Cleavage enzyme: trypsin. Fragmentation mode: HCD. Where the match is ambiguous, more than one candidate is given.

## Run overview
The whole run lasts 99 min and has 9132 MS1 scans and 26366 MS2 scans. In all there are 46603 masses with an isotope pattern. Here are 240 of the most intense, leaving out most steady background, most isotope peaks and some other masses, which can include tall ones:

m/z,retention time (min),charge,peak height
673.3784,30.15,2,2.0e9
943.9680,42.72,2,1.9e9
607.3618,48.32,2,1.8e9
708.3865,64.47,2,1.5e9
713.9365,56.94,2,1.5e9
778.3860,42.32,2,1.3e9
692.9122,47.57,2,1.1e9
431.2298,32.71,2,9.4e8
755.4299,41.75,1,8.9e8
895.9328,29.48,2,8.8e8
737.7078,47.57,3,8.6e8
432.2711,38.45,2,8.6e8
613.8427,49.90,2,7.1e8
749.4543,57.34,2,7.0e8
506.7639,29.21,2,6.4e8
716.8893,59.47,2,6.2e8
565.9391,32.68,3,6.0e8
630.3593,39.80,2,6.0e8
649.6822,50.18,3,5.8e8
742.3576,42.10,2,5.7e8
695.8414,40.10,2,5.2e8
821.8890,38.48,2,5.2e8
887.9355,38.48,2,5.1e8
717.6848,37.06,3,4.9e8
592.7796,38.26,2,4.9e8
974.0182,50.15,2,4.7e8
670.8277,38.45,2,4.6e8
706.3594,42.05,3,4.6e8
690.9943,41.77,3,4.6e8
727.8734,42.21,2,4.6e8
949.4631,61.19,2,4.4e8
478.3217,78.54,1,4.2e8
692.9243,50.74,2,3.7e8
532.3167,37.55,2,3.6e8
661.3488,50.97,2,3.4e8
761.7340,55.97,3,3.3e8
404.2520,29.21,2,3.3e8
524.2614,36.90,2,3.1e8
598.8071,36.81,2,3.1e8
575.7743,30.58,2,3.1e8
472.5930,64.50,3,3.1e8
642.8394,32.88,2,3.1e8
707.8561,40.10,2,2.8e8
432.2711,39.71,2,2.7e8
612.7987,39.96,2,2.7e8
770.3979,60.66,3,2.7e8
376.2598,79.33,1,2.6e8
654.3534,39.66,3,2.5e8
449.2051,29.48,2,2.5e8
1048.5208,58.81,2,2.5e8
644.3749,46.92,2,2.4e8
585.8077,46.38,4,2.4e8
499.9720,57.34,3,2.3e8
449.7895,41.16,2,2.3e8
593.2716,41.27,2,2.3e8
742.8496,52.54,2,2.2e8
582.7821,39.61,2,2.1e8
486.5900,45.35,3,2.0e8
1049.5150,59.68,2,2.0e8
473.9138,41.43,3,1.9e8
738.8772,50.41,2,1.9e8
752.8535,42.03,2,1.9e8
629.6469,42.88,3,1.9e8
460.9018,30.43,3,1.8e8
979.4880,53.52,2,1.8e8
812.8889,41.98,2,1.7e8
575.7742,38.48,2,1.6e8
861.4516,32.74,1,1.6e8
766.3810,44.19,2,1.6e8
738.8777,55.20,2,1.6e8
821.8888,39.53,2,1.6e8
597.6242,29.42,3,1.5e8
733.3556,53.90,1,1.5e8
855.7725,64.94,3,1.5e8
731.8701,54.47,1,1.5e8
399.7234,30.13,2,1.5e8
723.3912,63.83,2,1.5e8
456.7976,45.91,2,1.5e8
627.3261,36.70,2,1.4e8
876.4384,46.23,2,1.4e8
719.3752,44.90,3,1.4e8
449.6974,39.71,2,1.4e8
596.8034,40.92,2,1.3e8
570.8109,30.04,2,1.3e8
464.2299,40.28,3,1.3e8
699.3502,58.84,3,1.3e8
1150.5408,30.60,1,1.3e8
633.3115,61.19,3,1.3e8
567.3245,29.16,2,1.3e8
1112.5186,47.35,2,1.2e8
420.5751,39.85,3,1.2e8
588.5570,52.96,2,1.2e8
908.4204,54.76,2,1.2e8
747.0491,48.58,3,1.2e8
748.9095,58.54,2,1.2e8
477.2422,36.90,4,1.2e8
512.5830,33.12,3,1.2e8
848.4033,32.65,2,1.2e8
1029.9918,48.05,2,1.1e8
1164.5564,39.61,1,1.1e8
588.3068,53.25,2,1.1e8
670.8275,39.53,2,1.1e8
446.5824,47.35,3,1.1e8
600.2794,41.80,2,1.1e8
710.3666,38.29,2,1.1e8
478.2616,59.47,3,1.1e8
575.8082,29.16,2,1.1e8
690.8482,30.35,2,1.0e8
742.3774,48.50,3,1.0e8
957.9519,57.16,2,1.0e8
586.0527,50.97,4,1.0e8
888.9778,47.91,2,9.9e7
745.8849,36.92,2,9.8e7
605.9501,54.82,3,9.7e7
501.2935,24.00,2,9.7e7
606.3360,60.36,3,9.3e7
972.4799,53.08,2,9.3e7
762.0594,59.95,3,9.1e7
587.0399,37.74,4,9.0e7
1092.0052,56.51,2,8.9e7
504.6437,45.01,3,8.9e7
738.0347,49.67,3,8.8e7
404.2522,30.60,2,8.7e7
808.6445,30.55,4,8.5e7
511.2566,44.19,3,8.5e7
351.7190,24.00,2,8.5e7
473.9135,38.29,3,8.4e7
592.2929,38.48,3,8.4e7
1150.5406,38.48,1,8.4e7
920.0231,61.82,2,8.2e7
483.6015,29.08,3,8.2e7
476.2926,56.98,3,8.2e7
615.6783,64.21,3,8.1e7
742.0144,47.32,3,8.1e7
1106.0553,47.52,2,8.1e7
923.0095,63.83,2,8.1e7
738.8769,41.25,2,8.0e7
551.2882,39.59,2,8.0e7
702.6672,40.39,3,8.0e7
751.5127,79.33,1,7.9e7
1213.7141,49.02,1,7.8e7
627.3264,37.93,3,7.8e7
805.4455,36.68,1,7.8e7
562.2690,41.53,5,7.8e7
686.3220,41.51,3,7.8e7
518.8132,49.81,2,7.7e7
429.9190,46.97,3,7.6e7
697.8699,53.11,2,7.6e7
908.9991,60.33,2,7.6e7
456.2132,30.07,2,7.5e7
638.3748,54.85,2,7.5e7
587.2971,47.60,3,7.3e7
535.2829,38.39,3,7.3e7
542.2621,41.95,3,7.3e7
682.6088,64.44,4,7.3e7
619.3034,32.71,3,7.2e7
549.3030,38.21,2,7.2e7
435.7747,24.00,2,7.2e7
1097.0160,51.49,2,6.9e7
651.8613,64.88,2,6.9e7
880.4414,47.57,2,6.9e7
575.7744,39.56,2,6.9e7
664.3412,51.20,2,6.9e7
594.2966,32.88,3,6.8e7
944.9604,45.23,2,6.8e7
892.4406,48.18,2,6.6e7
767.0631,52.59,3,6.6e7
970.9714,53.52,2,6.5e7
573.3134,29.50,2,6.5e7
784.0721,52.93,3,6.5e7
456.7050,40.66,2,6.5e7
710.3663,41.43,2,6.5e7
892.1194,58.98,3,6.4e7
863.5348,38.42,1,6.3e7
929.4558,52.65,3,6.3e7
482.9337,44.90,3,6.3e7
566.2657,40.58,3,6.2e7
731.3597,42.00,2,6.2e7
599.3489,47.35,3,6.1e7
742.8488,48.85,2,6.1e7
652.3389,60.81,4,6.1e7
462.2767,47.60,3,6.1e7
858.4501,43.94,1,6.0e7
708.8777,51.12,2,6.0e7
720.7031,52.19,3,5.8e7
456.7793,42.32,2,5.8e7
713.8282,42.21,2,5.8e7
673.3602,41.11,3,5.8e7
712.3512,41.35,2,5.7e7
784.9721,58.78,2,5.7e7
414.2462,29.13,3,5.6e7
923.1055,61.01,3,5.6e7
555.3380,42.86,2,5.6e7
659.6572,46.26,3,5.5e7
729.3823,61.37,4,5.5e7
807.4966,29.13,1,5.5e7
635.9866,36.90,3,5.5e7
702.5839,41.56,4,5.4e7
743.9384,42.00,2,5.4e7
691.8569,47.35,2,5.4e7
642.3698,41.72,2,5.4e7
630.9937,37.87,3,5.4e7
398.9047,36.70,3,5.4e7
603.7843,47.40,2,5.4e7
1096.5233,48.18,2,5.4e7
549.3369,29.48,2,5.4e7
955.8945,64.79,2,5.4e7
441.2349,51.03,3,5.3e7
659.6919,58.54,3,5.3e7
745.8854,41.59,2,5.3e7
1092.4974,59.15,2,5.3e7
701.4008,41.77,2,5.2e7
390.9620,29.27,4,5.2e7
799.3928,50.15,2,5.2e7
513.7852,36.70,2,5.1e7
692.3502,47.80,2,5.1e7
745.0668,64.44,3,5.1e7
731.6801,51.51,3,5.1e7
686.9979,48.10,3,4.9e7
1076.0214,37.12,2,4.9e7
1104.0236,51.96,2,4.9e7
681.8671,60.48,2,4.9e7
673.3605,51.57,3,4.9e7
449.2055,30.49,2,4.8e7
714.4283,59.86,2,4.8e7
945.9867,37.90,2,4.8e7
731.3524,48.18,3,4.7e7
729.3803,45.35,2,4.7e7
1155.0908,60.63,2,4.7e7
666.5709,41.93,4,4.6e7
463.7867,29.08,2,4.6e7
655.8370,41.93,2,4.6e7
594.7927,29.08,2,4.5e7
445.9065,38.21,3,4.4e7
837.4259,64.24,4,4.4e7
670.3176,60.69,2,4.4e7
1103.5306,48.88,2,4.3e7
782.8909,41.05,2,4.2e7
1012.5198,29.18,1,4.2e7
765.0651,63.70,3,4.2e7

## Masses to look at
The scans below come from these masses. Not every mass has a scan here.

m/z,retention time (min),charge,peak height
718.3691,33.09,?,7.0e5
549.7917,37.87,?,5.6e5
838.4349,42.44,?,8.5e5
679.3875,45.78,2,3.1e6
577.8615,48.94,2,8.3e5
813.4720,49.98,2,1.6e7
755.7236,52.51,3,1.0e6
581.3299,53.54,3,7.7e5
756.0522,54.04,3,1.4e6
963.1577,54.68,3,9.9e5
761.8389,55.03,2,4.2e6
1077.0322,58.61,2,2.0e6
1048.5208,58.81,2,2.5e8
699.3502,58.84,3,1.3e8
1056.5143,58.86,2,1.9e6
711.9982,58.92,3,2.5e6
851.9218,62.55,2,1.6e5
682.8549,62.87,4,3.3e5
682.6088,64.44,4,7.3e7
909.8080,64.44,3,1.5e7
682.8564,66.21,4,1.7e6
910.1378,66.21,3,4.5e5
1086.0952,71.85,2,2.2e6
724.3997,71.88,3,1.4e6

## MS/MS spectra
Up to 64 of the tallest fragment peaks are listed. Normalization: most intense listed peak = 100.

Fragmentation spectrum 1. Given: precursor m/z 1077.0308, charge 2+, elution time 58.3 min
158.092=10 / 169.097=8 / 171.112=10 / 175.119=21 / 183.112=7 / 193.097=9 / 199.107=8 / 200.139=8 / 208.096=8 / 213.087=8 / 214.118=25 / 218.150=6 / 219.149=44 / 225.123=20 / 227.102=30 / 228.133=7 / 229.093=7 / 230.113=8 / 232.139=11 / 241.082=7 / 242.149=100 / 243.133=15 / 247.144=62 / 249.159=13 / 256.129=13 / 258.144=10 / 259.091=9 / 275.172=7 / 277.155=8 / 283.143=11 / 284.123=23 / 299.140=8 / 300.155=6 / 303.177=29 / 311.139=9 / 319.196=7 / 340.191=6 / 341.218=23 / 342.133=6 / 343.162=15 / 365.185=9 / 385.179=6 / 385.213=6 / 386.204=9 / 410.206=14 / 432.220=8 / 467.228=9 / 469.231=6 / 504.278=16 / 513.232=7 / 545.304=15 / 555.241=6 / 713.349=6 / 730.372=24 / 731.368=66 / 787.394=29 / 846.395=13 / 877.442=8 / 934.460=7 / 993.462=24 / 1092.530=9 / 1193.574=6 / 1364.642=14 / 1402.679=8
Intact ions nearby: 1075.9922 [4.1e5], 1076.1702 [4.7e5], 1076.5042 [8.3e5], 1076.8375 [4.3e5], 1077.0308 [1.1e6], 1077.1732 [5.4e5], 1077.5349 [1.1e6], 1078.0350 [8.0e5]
Call: VFYLGGNPE[+57.0215]IEFPETQQK
Match confidence: outside chance
Lower-ranked matches: VFYLGGNPEIE[+57.0215]FPETQQK, outside chance; VFYLGGNPEIEFPE[+57.0215]TQQK, outside chance
Matched peaks (top candidate):
b2 247.144
a2 219.149
y6 730.372
y4 504.278
b3 410.206
y2-NH3 258.144
y3-NH3 386.204
y7 877.442
y11 1402.679
y2 275.172
int. LGG 228.133
int. GGN 229.093
y6-NH3 713.349

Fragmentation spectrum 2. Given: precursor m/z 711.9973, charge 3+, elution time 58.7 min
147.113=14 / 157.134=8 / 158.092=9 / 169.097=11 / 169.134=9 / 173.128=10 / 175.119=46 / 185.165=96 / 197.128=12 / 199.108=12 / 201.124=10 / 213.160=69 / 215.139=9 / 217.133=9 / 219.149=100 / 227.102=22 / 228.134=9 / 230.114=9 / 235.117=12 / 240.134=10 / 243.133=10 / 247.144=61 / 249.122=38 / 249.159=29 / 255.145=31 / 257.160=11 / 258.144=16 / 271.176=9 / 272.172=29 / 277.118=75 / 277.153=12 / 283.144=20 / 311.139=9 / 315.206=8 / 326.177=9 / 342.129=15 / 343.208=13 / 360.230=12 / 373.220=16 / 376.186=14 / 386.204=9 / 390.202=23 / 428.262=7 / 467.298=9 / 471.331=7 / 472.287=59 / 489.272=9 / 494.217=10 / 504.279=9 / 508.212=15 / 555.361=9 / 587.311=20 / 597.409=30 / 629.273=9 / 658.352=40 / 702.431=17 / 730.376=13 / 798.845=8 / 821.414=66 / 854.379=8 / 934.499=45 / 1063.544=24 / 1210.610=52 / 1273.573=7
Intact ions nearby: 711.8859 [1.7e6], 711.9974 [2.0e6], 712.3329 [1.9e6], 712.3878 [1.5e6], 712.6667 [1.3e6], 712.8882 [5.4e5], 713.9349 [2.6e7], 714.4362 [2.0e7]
Call: VFYLGGNPEIEFPETQQK plus a calcium ion in place of two protons (+37.947 Da), site not determined
Match confidence: uncertain
Lower-ranked matches: none
Matched peaks:
a2 219.149
b2 247.144
y2-NH3 258.144
y1 147.113
y6 730.376
y2-H2O 257.160
y3-NH3 386.204
y4 504.279
y15-NH3^2 854.379

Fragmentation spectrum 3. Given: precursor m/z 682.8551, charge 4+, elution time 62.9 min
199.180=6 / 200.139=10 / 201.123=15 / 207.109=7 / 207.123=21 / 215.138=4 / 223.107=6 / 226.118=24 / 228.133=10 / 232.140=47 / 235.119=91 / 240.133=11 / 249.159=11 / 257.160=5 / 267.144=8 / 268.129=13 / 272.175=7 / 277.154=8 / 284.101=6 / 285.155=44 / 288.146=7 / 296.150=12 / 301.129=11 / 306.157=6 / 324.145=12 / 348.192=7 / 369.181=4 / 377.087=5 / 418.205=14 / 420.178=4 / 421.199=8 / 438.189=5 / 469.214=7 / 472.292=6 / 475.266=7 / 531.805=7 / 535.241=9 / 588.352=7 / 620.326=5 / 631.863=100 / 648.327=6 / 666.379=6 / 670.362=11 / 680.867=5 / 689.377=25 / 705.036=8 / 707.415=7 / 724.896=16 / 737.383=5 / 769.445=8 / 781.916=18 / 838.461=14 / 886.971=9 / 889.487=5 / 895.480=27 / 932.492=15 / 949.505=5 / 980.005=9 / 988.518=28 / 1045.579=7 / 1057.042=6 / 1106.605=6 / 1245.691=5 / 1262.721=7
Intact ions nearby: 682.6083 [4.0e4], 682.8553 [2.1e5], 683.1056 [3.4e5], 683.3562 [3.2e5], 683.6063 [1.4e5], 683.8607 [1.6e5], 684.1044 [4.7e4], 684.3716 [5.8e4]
Call: NGIYAPHWNINAN[+0.9840]SLLYVIRGEGR
Match confidence: secure
Lower-ranked matches: none
Matched peaks:
y11^2 631.863
int. PH 235.119
y2 232.140
b3 285.155
y17^2 988.518
y16^2 895.480
y12^2 689.377
int. PH-CO 207.123
y14^2 781.916
y13^2 724.896
y8-NH3 932.492
int. SL 201.123
y15^2 838.461
y4 418.205
b3-NH3 268.129
int. HW 324.145
int. HW-CO 296.150
int. IY-CO 249.159
int. WN 301.129
y6-NH3 670.362
int. NI 228.133
int. NI-CO 200.139
y17-NH3^2 980.005
int. PHWN 535.241
y16-NH3^2 886.971
y18^3 705.036
int. IY 277.154
int. PHW 421.199
b3-H2O 267.144
y10^2 588.352
y9-NH3 1045.579
int. IYA 348.192
y11 1262.721
y9^2 531.805
y8^2 475.266
y18^2 1057.042
int. APH 306.157
int. PHWNI 648.327
y19^3 737.383
y12-NH3^2 680.867
a3 257.160
int. HWN 438.189
y11-NH3 1245.691

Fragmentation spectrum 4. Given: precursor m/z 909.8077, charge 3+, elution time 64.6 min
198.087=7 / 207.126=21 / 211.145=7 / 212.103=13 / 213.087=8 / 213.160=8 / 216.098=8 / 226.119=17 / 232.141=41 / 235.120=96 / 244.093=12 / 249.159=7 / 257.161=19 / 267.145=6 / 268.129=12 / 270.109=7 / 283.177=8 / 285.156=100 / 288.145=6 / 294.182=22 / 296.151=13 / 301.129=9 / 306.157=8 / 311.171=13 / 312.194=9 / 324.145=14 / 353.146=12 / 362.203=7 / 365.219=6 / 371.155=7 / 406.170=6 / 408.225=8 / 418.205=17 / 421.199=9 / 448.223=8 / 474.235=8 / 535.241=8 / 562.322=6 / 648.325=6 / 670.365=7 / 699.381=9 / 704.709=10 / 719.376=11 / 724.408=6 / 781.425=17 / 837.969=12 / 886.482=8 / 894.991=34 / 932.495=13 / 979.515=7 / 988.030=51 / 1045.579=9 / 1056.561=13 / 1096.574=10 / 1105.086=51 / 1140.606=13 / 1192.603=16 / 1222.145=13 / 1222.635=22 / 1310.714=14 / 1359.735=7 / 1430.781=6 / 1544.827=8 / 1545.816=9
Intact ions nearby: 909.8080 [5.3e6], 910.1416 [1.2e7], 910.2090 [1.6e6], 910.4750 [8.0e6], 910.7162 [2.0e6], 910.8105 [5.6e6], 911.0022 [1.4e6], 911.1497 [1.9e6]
Against scan 3, this peptide measures about 0.99 Da lighter. Recurring here: scan 3's b3, y2 and y4. Shifted by that mass, divided by the ion's charge: scan 3's y13^2 to 724.408, y14^2 to 781.425, y15^2 to 837.969, y16^2 to 894.991, y17^2 to 988.030.
Call: NGIYAPHWNINANSLLYVIRGEGR
Match confidence: probable
Lower-ranked matches: none
Matched peaks:
b3 285.156
int. PH 235.120
y17^2 988.030
y19^2 1105.086
y2 232.141
y16^2 894.991
int. PH-CO 207.126
a3 257.161
y4 418.205
y14^2 781.425
int. HW 324.145
y18^2 1056.561
int. HW-CO 296.151
y20^2 1140.606
y8-NH3 932.495
y21^2 1222.145
int. GEG 244.093
b3-NH3 268.129
y15^2 837.969
y19-NH3^2 1096.574
int. PHW 421.199
int. WN 301.129
y9-NH3 1045.579
int. PHWN 535.241
b4 448.223
y14-NH3 1544.827
int. VI 213.160
y16-NH3^2 886.482
int. APH 306.157
y12-NH3 1359.735
y6-NH3 670.365
y17-NH3^2 979.515
b3-H2O 267.145
y13-NH3 1430.781
y13^2 724.408
int. PHWNI 648.325

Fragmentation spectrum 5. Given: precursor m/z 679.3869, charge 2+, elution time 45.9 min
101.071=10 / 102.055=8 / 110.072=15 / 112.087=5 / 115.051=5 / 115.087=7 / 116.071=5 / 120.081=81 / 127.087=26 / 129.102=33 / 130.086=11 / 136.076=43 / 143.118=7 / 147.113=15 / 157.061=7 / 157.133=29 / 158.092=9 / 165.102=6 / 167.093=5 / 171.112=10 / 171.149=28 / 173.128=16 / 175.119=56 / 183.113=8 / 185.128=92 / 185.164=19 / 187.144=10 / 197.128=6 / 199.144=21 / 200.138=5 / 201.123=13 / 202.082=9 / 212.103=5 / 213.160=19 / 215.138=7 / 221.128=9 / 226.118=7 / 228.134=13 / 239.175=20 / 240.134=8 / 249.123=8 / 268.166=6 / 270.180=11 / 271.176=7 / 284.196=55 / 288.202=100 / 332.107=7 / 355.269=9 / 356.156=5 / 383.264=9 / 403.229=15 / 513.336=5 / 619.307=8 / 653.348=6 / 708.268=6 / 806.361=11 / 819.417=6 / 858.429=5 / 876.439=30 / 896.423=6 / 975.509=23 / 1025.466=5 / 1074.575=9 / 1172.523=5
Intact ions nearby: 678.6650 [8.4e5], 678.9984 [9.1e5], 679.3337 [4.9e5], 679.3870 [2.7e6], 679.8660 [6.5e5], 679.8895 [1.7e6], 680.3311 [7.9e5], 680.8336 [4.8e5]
Call: IAVVVGSITDDIR
Match confidence: favoured
Lower-ranked matches: LAVVVGTVTDDIR, outside chance
Matched peaks (top candidate):
y2 288.202
b2 185.128
y1 175.119
b3 284.196
y8 876.439
a2 157.133
int. VV-CO 171.149
y9 975.509
int. VV 199.144
int. SI-CO 173.128
y3 403.229
int. SI 201.123
int. AVV 270.180
int. IT-CO 187.144
int. AV 171.112
b4 383.264
y10 1074.575
y1-NH3 158.092
a4 355.269
y5 619.307
int. SI-H2O 183.113
int. IT 215.138
y2-NH3 271.176
int. AV-CO 143.118
int. TDD 332.107
int. IT-H2O 197.128
y7 819.417
imm(R-NH3) 112.087
y8-H2O 858.429

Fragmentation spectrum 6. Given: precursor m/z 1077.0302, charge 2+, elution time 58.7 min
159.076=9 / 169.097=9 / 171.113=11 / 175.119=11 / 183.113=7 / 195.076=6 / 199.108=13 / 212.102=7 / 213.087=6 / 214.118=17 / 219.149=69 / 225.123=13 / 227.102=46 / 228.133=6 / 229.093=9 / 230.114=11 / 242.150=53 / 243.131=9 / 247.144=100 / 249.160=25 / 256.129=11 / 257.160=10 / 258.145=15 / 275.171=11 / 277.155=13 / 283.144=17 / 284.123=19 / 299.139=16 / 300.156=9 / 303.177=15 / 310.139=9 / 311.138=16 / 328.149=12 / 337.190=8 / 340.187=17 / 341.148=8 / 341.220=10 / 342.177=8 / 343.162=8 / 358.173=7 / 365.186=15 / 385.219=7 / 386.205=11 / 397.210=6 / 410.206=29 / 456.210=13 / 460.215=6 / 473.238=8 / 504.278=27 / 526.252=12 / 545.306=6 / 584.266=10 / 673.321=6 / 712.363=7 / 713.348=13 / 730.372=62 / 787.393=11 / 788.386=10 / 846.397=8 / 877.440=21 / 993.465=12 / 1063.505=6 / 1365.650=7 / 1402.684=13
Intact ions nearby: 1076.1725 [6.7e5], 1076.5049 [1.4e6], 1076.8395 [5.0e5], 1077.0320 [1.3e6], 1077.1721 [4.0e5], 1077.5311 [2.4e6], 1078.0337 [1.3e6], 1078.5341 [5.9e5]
Call: VFYLGGNPEIE[+57.0215]FPETQQK
Match confidence: favoured
Lower-ranked matches: none
Matched peaks:
b2 247.144
a2 219.149
y6 730.372
b3 410.206
y4 504.278
y7 877.440
int. PEI 340.187
y2-NH3 258.145
int. PETQ 456.210
y6-NH3 713.348
y11 1402.684
int. PEIE[+57.0215] 526.252
int. PET 328.149
y2 275.171
y3-NH3 386.205
int. PETQQ 584.266
y2-H2O 257.160
int. GGN 229.093
int. PET-H2O 310.139
int. LGGN 342.177
int. NPE 341.148
y6-H2O 712.363
int. TQQ 358.173
y3-H2O 385.219
y8 1063.505
int. PEIE[+57.0215]F 673.321
int. LGG 228.133

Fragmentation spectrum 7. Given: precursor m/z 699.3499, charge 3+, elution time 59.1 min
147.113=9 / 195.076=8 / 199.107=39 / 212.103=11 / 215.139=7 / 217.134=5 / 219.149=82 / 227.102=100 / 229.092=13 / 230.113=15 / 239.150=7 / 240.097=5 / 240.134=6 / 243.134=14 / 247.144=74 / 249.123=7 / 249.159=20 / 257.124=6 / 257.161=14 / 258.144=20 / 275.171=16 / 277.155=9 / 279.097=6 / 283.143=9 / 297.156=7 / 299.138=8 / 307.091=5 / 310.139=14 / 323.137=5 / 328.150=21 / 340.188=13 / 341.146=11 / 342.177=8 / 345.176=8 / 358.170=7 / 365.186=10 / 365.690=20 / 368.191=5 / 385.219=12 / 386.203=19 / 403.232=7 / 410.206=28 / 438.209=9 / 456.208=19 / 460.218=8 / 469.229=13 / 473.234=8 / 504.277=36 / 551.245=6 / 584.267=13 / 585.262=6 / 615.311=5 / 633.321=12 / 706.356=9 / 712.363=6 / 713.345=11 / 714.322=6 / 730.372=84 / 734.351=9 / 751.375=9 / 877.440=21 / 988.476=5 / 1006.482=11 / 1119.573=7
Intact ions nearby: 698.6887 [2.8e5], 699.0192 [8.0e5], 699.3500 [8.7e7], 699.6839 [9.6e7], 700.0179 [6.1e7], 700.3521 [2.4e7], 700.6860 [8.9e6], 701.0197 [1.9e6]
Call: VFYLGGNPEIEFPETQQK
Match confidence: secure
Lower-ranked matches: none
Matched peaks:
int. PE 227.102
y6 730.372
a2 219.149
b2 247.144
int. PE-CO 199.107
y4 504.277
b3 410.206
int. PET 328.150
y7 877.440
y6^2 365.690
int. YL-CO 249.159
y2-NH3 258.144
int. PETQ 456.208
y3-NH3 386.203
y2 275.171
int. TQ 230.113
int. PET-H2O 310.139
y2-H2O 257.161
int. EI 243.134
int. GGN 229.092
int. PEIE 469.229
int. PEI 340.188
int. PETQQ 584.267
y5 633.321
y3-H2O 385.219
int. NP 212.103
y6-NH3 713.345
y8 1006.482
int. NPE 341.146
b7 751.375
y1 147.113
int. YL 277.155
b7-NH3 734.351
int. LGGN 342.177
int. TQQ 358.170
int. EI-CO 215.139
y3 403.232
y9 1119.573
y6-H2O 712.363
int. QQ 257.124
y5-H2O 615.311
y8-H2O 988.476
int. NPE-H2O 323.137

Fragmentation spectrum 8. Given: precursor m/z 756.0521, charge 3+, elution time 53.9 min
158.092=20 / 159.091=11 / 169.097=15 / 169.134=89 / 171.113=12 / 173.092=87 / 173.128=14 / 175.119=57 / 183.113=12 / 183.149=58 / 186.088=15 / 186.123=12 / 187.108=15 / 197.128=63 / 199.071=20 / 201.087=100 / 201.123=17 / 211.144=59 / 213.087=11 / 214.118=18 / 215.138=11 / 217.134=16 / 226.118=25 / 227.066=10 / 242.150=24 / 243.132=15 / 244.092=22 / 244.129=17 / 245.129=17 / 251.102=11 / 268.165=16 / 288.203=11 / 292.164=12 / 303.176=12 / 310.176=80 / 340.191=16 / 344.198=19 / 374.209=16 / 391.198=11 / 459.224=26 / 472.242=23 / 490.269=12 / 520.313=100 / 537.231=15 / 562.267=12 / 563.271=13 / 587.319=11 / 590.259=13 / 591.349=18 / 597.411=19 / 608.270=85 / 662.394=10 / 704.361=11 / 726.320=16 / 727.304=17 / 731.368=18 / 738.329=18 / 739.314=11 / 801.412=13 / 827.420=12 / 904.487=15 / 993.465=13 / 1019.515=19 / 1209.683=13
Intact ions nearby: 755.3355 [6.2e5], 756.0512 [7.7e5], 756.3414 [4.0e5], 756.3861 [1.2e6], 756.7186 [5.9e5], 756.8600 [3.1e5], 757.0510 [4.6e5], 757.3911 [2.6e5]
Call: AEFPVFDKVDVN[+0.9840]GANAAPIYK
Match confidence: probable
Lower-ranked matches: none
Matched peaks:
y4 520.313
b2 201.087
a2 173.092
y2 310.176
b8-NH3^2 459.224
int. N[+0.9840]GA 244.092
int. FPV 344.198
y10 1019.515
y5 591.349
int. PIY 374.209
y9 904.487
int. VFDK 490.269
y2-H2O 292.164
int. PVFDK 587.319
int. FDK 391.198

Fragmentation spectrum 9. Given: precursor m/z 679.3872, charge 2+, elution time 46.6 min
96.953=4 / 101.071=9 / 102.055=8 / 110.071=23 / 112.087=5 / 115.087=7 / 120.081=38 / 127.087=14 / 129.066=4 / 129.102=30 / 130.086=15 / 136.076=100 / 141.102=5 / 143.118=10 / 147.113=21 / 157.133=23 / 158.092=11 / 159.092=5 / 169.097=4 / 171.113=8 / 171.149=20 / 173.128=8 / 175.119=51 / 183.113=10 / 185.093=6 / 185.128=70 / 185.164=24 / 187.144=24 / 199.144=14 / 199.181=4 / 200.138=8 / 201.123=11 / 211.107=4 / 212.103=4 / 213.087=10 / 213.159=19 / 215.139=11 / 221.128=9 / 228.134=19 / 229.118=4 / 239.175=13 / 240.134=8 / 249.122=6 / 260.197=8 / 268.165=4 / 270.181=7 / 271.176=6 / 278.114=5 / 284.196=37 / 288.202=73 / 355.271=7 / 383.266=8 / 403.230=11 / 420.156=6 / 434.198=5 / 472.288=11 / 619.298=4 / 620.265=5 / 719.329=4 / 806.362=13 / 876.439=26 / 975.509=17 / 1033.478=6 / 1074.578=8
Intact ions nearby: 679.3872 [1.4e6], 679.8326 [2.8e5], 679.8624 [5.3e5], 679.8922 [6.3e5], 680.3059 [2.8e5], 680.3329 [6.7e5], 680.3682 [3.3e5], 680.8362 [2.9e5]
Call: IAVVVGSITDDIR
Match confidence: favoured
Lower-ranked matches: LAVVVGTVTDDIR, outside chance
Matched peaks (top candidate):
y2 288.202
b2 185.128
y1 175.119
b3 284.196
y8 876.439
a2 157.133
y9 975.509
y3 403.230
y1-NH3 158.092
y10 1074.578
b4 383.266
int. AVV 270.181
a4 355.271
y2-NH3 271.176
imm(R-NH3) 112.087
y5 619.298

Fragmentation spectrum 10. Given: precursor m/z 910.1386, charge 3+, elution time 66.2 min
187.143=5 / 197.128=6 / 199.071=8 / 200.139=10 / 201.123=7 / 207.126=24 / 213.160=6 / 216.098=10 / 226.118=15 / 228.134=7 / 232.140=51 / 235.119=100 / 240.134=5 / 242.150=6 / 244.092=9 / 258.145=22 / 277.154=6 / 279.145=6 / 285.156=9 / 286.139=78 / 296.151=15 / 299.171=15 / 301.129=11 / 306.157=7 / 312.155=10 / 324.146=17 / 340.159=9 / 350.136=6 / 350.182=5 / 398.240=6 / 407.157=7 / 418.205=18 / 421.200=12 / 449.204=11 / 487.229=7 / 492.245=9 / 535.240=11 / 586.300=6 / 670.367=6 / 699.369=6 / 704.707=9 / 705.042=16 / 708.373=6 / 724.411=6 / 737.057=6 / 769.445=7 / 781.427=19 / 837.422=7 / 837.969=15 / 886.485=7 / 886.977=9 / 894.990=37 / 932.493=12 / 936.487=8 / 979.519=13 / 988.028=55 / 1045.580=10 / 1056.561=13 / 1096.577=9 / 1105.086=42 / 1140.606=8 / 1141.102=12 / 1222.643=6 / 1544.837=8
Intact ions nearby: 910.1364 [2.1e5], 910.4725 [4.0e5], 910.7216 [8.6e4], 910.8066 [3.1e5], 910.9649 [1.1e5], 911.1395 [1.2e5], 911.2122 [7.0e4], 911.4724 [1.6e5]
Compared with scan 4, the neutral mass is about 0.99 Da heavier. Recurring here: that scan's y13^2, y14^2, y15^2, y16^2, y17^2, y18^2, y19^2 and y20^2.
Call: N[+0.9840]GIYAPHWNINANSLLYVIRGEGR
Match confidence: probable
Lower-ranked matches: none
Matched peaks:
int. PH 235.119
b3 286.139
y17^2 988.028
y2 232.140
y19^2 1105.086
y16^2 894.990
int. PH-CO 207.126
a3 258.145
y14^2 781.427
y4 418.205
int. HW 324.146
int. HW-CO 296.151
y15^2 837.969
int. INA 299.171
y17-NH3^2 979.519
y18^2 1056.561
y20^2 M+1 1141.102
int. PHW 421.200
y8-NH3 932.493
int. WN 301.129
int. PHWN 535.240
b4 449.204
y9-NH3 1045.580
int. NI-CO 200.139
y19-NH3^2 1096.577
int. GEG 244.092
y20^2 1140.606
int. APH 306.157
int. NI 228.134
y16-NH3^2 886.485
int. SL 201.123
y5-NH3^2 279.145
y6-NH3 670.367
y13^2 724.411
int. VI 213.160
int. IY 277.154

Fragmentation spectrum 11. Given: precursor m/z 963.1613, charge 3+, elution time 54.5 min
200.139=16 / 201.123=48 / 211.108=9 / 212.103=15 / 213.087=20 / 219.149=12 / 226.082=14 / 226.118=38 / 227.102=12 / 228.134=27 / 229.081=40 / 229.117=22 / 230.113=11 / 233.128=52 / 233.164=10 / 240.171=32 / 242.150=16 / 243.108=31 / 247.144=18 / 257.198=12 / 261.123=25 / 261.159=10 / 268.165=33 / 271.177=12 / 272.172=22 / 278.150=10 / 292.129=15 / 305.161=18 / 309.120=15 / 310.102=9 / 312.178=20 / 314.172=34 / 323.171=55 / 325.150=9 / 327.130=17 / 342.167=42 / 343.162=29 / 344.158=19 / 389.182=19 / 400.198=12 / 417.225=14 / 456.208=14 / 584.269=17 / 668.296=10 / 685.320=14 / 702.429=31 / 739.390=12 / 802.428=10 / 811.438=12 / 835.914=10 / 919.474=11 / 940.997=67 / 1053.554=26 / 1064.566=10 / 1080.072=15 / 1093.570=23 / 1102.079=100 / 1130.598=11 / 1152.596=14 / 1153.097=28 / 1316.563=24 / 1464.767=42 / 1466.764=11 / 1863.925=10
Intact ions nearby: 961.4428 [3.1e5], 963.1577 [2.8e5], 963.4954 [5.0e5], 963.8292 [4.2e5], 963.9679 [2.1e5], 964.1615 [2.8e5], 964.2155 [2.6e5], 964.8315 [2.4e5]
Call: [+42.0106]-ADLNQTPPQPYRPTTTSSSTPAVFLR
Match confidence: probable
Lower-ranked matches: none
Matched peaks:
y20^2 1102.079
y17^2 940.997
int. PPQ 323.171
y14 1464.767
b3 342.167
b2 229.081
a3 314.172
int. PAV 268.165
y6 702.429
int. DLN 343.162
y21^2 M+1 1153.097
y19^2 1053.554
y20-NH3^2 1093.570
int. QPY 389.182
int. NQT 344.158
b5 584.269
int. PYR 417.225
b4 456.208
y21^2 1152.596
b6 685.320
int. PPQPYR 739.390
y2-NH3 271.177
b6-NH3 668.296
y10 1064.566
y15-NH3^2 802.428

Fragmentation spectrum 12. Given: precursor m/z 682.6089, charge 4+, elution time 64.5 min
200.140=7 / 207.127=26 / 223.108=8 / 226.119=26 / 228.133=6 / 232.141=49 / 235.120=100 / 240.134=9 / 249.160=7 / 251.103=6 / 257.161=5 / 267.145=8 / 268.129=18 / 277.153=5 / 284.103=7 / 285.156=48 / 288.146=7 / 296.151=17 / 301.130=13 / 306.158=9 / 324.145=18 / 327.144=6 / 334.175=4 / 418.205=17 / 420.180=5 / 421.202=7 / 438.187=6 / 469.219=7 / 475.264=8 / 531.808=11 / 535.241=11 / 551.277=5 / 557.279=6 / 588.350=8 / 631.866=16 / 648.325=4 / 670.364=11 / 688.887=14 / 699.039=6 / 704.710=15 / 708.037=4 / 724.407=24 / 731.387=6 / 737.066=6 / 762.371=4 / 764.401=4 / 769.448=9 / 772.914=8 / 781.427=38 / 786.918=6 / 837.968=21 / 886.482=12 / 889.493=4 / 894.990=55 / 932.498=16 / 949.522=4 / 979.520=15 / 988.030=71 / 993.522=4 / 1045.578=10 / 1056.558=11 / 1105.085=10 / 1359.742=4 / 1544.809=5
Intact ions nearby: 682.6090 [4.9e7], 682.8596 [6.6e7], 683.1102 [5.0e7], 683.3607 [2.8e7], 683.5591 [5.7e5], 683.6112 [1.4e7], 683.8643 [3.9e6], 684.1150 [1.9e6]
The same neutral mass as scan 4, at another charge and at about the same time. Shared peaks include that scan's y4, y13^2, y14^2, y15^2, y16^2, y17^2, y18^2 and y19^2.
Call: NGIYAPHWNINANSLLYVIRGEGR
Match confidence: secure
Lower-ranked matches: none
Matched peaks:
int. PH 235.120
y17^2 988.030
y16^2 894.990
y2 232.141
b3 285.156
y14^2 781.427
y13^2 724.407
y15^2 837.968
int. HW 324.145
b3-NH3 268.129
y4 418.205
int. HW-CO 296.151
y8-NH3 932.498
y11^2 631.866
y18^3 704.710
y17-NH3^2 979.520
y12^2 688.887
int. WN 301.130
y16-NH3^2 886.482
y18^2 1056.558
int. PHWN 535.241
y6-NH3 670.364
y9^2 531.808
y19^2 1105.085
y9-NH3 1045.578
int. APH 306.158
y8^2 475.264
y14-NH3^2 772.914
y10^2 588.350
b3-H2O 267.145
int. IY-CO 249.160
int. YAPH 469.219
int. NI-CO 200.140
int. HWN 438.187
y5-NH3 557.279
y19^3 737.066
int. NI 228.133
a3 257.161
int. IY 277.153
y14-NH3 1544.809
int. HWNI 551.277
int. GIY 334.175
y12-NH3 1359.742
y8 949.522
int. PHWNI 648.325
int. PHWNIN 762.371

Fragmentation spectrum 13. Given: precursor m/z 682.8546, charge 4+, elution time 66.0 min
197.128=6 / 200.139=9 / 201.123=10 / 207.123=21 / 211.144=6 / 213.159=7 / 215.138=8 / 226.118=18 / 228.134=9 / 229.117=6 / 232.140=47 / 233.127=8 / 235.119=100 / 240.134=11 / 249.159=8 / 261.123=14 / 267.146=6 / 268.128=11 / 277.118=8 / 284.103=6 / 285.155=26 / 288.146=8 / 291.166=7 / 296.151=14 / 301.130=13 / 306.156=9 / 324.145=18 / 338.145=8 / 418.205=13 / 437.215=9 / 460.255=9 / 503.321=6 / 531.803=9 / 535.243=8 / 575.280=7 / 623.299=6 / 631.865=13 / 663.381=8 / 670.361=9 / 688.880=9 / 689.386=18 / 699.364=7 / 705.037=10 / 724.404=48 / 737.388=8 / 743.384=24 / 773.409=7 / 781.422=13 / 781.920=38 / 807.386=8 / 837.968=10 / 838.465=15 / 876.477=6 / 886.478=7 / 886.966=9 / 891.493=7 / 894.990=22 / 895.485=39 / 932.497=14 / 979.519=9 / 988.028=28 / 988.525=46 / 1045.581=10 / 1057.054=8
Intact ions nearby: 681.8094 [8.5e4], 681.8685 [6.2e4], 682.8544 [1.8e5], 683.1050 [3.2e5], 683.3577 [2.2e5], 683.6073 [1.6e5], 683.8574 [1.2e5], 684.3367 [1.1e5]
Same precursor as scan 3, but 3 min later. A modification may sit on another residue here, which would move the fragments between the two sites. Shared peaks include scan 3's y11^2, y14^2, y15^2, y16^2, y17^2, y18^2, y18^3 and y19^3.
Call: NGIYAPHWNIN[+0.9840]ANSLLYVIRGEGR
Match confidence: favoured
Lower-ranked matches: NGIYAPHWN[+0.9840]INANSLLYVIRGEGR, outside chance
Matched peaks (top candidate):
int. PH 235.119
y13^2 724.404
y2 232.140
y17^2 988.525
y16^2 895.485
y14^2 781.920
b3 285.155
int. PH-CO 207.123
int. HW 324.145
y15^2 838.465
y8-NH3 932.497
int. HW-CO 296.151
y11^2 631.865
y4 418.205
int. WN 301.130
b3-NH3 268.128
y18^3 705.037
y9-NH3 1045.581
int. SL 201.123
int. NI-CO 200.139
y6-NH3 670.361
int. NI 228.134
y16-NH3^2 886.966
y17-H2O^2 979.519
y9^2 531.803
y12^2 688.880
int. APH 306.156
y18^2 1057.054
y19^3 737.388
int. PHWN 535.243
b10-NH3^2 575.280
y16-H2O^2 886.478
y14-NH3^2 773.409
int. VI 213.159
int. IN[+0.9840] 229.117
b3-H2O 267.146

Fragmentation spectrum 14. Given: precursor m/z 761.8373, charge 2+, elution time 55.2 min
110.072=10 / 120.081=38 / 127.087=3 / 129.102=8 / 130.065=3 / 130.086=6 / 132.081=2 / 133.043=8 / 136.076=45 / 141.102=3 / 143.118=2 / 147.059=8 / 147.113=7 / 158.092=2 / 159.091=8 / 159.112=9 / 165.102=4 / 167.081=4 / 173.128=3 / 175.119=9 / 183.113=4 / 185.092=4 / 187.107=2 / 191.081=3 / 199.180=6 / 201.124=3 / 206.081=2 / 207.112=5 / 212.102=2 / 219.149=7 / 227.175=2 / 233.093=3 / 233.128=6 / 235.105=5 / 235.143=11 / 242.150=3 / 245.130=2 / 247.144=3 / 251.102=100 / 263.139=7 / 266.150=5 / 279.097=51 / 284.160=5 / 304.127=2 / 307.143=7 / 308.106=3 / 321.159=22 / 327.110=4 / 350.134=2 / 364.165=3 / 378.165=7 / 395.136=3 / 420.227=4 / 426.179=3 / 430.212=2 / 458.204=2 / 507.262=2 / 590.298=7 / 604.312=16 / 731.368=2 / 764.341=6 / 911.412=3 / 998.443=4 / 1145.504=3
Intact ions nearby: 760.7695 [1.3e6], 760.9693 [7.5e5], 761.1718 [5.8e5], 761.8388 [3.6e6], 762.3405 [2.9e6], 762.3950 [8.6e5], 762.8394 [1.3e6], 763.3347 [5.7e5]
Call: DYVFSFC[+57.0215]PSVC[+71.0371]K
Match confidence: probable
Lower-ranked matches: none
Matched peaks:
a2 251.102
b2 279.097
imm(Y) 136.076
imm(F) 120.081
y2 321.159
y5 604.312
int. YV-CO 235.143
int. SV-CO 159.112
imm(C(cam)) 133.043
y1-H2O 129.102
y1 147.113
int. YV 263.139
int. VF-CO 219.149
b3 378.165
y1-NH3 130.086
y6 764.341
int. FS 235.105
int. PSV-H2O 266.150
int. PSV 284.160
int. FS-CO 207.112
y8 998.443
y3 420.227
int. PS 185.092
int. PS-H2O 167.081
int. FC[+57.0215] 308.106
int. VF 247.144
int. SFC[+57.0215] 395.136
y9 1145.504
y7 911.412
int. PSVC[+71.0371] 458.204
int. SV 187.107
y4 507.262

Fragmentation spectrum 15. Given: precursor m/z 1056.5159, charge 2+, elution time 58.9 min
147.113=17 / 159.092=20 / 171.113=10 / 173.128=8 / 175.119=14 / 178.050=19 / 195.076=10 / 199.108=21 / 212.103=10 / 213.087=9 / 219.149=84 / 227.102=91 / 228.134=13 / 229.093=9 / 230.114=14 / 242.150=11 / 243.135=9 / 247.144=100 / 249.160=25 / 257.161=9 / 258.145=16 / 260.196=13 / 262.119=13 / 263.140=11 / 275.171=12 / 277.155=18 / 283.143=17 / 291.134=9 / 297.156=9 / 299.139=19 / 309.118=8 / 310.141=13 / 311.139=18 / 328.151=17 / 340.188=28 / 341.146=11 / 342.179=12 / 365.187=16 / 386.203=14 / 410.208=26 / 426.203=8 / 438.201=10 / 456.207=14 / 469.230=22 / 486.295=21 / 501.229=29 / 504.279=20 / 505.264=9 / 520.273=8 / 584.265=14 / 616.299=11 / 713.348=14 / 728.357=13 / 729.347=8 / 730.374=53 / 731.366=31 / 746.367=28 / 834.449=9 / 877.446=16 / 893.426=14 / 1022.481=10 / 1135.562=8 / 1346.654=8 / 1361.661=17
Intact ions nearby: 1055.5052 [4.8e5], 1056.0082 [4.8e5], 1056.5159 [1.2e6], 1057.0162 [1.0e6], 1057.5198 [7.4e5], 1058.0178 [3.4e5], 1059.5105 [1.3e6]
Against scan 7, this peptide measures about 15.99 Da heavier. Shared peaks include scan 7's b2, b3, y1, y2 and y4. Moved by the same mass: that scan's y6 to 746.367, y8 to 1022.481, y9 to 1135.562.
Call: VFYLGGNPEIEFP[+15.9949]ETQQK
Match confidence: favoured
Lower-ranked matches: none
Matched peaks:
b2 247.144
a2 219.149
int. PEI 340.188
y6 746.367
b3 410.208
int. PEIE 469.230
y4 504.279
y1 147.113
y11 1361.661
y2-NH3 258.145
y3-NH3 386.203
y6-H2O 728.357
int. LGG 228.134
int. LGGN 342.179
y2 275.171
int. NPE 341.146
y5-NH3 616.299
y8 1022.481
int. GGN 229.093
y2-H2O 257.161
y9 1135.562
y6-NH3 729.347

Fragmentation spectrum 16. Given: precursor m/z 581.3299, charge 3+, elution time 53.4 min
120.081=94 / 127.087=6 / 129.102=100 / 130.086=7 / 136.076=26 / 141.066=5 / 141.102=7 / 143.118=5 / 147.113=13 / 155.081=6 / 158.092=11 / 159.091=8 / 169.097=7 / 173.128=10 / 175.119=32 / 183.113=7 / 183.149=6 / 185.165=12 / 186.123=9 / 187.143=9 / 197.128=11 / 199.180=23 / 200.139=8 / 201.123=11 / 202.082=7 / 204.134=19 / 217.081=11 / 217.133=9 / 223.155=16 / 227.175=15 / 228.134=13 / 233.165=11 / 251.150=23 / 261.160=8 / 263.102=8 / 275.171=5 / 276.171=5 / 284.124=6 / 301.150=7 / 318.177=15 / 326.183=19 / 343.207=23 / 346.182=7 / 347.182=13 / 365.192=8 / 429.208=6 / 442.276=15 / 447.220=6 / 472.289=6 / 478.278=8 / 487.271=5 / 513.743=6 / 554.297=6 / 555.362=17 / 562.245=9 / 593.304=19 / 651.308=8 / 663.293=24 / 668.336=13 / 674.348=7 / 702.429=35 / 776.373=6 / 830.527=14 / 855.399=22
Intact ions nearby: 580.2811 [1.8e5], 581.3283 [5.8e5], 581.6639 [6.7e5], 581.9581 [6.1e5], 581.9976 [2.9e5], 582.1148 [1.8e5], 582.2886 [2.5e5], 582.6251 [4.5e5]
Call: [-17.0265]-QLKSNNPFKFLVPAR
Match confidence: secure
Lower-ranked matches: none
Matched peaks:
imm(F) 120.081
y6 702.429
y1 175.119
y3 343.207
y3-NH3 326.183
y5 555.362
y4 442.276
y7 830.527
b6 668.336
y1-NH3 158.092
a2 197.128
b6-NH3 651.308
b5 554.297
Probably co-isolated: HLNLDFDLITDENGK, 3+, precursor 581.96. Ions: y1 147.113, y2 204.134, b2 251.150, y3 318.177, b3 365.192, y4 447.220, b4 478.278, y5 562.245, b5 593.304, y6 663.293, y7 776.373, b7 855.399

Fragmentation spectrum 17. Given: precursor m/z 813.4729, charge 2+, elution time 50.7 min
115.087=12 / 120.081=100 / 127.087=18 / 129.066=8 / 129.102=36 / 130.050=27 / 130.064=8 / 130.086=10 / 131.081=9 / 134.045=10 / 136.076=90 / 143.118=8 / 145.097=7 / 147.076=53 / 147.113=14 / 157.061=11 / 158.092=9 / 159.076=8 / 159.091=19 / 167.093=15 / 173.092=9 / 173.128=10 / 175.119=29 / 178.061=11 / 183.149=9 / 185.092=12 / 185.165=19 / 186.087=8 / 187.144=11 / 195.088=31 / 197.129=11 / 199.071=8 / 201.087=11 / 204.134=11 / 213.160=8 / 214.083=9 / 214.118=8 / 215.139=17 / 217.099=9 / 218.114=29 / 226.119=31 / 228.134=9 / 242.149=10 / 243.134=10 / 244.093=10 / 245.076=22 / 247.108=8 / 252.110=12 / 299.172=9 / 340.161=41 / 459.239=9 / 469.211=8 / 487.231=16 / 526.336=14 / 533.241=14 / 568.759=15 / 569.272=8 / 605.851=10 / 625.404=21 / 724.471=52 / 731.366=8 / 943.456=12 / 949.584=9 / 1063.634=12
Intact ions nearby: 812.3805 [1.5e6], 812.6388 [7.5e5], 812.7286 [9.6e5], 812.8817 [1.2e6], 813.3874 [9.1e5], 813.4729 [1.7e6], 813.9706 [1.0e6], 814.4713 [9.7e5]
Call: KGQLVVVPQNFVVAQ
Match confidence: secure
Lower-ranked matches: none
Matched peaks:
imm(F) 120.081
y1 147.076
b7 724.471
int. PQN 340.161
y2 218.114
y1-NH3 130.050
b6 625.404
int. PQNF 487.231
b5 526.336
b10 1063.634
y2-NH3 201.087
b11^2 605.851
b9 949.584
y3-H2O 299.172
y1-H2O 129.066

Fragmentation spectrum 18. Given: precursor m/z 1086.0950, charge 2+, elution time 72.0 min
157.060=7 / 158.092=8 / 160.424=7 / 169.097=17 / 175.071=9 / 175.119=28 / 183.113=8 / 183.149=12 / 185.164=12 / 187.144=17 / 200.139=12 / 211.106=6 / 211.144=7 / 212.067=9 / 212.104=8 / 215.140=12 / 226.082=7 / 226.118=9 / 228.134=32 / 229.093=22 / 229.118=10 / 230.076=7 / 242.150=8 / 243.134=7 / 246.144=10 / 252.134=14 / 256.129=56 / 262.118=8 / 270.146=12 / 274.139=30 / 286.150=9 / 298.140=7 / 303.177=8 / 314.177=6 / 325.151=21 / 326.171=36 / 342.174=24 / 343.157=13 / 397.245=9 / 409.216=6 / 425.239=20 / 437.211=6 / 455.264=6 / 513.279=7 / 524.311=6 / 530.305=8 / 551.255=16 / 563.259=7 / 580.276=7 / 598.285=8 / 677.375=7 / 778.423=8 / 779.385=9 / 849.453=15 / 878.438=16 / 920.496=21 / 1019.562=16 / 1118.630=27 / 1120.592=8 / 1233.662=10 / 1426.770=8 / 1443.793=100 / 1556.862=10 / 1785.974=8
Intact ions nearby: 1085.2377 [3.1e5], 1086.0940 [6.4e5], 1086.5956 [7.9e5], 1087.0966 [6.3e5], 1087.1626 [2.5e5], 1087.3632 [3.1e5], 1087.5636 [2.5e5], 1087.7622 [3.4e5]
Call: SSVINNLPLDVVAATFNLQR
Match confidence: secure
Lower-ranked matches: none
Matched peaks:
y13 1443.793
b3-H2O 256.129
int. PLD 326.171
int. IN 228.134
b3 274.139
y1 175.119
y10 1118.630
int. NN 229.093
y8 920.496
int. PLDV 425.239
y9 1019.562
y7 849.453
int. IN-CO 200.139
int. LP-CO 183.149
int. LD 229.118
y11 1233.662
y14 1556.862
a3 246.144
y2-NH3 286.150
b2 175.071
y6 778.423
y2 303.177
y1-NH3 158.092
y4 530.305
int. FN 262.118
int. LQ 242.150
y13-NH3 1426.770
b6-NH3 598.285
y5 677.375
y4-NH3 513.279
b2-H2O 157.060
int. LP 211.144
int. PLDVV 524.311
int. INNL 455.264

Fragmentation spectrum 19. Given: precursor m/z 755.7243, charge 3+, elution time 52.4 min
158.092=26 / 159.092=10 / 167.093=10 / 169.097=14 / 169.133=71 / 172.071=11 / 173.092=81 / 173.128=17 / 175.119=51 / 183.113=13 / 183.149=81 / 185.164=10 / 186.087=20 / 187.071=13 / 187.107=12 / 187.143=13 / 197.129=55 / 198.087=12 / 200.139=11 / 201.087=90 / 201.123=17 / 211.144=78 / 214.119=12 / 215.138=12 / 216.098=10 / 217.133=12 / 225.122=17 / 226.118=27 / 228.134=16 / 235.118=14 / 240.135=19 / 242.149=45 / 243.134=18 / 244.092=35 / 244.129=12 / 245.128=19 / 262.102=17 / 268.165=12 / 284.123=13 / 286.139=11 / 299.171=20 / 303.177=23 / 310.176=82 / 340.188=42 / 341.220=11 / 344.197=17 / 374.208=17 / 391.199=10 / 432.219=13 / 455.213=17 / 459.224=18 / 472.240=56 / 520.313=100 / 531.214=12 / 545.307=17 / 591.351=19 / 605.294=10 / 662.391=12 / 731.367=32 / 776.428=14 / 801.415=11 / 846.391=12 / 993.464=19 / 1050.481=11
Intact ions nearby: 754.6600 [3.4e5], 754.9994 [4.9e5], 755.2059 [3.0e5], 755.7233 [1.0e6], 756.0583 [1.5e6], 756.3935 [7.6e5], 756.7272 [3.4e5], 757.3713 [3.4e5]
Compared with scan 8, this peptide measures about 0.98 Da lighter. The peaks in common include that scan's b2, y2, y4 and y5.
Call: AEFPVFDKVDVNGANAAPIYK
Match confidence: probable
Lower-ranked matches: none
Matched peaks:
y4 520.313
b2 201.087
y2 310.176
a2 173.092
int. AAP 240.135
y5 591.351
b8-NH3^2 459.224
int. PIY 374.208
int. FPV 344.197
y7 776.428
y6 662.391
int. FDK 391.199

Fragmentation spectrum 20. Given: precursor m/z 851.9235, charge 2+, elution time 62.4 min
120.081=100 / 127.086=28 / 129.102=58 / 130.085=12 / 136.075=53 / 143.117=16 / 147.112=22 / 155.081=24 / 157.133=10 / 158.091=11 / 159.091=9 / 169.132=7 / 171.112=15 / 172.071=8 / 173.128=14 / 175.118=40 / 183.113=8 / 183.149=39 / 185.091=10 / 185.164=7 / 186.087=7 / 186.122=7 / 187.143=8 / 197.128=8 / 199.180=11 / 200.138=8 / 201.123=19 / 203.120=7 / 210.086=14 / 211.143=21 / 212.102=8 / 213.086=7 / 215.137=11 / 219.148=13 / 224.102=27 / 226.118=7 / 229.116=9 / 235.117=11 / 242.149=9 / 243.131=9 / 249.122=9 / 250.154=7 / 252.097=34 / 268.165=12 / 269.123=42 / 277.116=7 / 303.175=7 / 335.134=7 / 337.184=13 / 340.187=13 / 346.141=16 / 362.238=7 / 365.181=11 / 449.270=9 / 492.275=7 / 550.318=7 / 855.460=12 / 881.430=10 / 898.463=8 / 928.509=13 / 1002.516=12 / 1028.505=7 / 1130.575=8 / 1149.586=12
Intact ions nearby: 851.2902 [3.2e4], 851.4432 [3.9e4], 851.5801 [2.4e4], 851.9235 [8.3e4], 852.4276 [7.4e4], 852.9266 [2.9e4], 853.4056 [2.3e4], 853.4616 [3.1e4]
Call: none found

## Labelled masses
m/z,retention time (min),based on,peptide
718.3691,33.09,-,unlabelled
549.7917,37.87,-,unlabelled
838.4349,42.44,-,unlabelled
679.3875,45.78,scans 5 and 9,IAVVVGSITDDIR (uncertain)
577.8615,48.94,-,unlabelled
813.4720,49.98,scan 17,KGQLVVVPQNFVVAQ
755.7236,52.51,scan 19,AEFPVFDKVDVNGANAAPIYK
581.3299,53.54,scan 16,[-17.0265]-QLKSNNPFKFLVPAR
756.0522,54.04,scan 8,AEFPVFDKVDVN[+0.9840]GANAAPIYK
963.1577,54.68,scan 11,[+42.0106]-ADLNQTPPQPYRPTTTSSSTPAVFLR
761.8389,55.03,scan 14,DYVFSFC[+57.0215]PSVC[+71.0371]K
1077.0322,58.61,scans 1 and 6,VFYLGGNPEIE[+57.0215]FPETQQK (uncertain)
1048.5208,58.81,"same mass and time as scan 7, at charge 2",VFYLGGNPEIEFPETQQK
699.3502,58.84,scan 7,VFYLGGNPEIEFPETQQK
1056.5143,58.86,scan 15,VFYLGGNPEIEFP[+15.9949]ETQQK (uncertain)
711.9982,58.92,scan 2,VFYLGGNPEIEFPETQQK with a calcium ion in place of two protons (+37.947 Da) (unlocalised) (only a guess)
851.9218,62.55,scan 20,unlabelled
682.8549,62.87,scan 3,NGIYAPHWNINAN[+0.9840]SLLYVIRGEGR
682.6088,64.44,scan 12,NGIYAPHWNINANSLLYVIRGEGR
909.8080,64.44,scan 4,NGIYAPHWNINANSLLYVIRGEGR
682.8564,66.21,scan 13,NGIYAPHWNIN[+0.9840]ANSLLYVIRGEGR (site uncertain)
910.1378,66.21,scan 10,N[+0.9840]GIYAPHWNINANSLLYVIRGEGR
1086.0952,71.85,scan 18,SSVINNLPLDVVAATFNLQR
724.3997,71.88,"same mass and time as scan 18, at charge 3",SSVINNLPLDVVAATFNLQR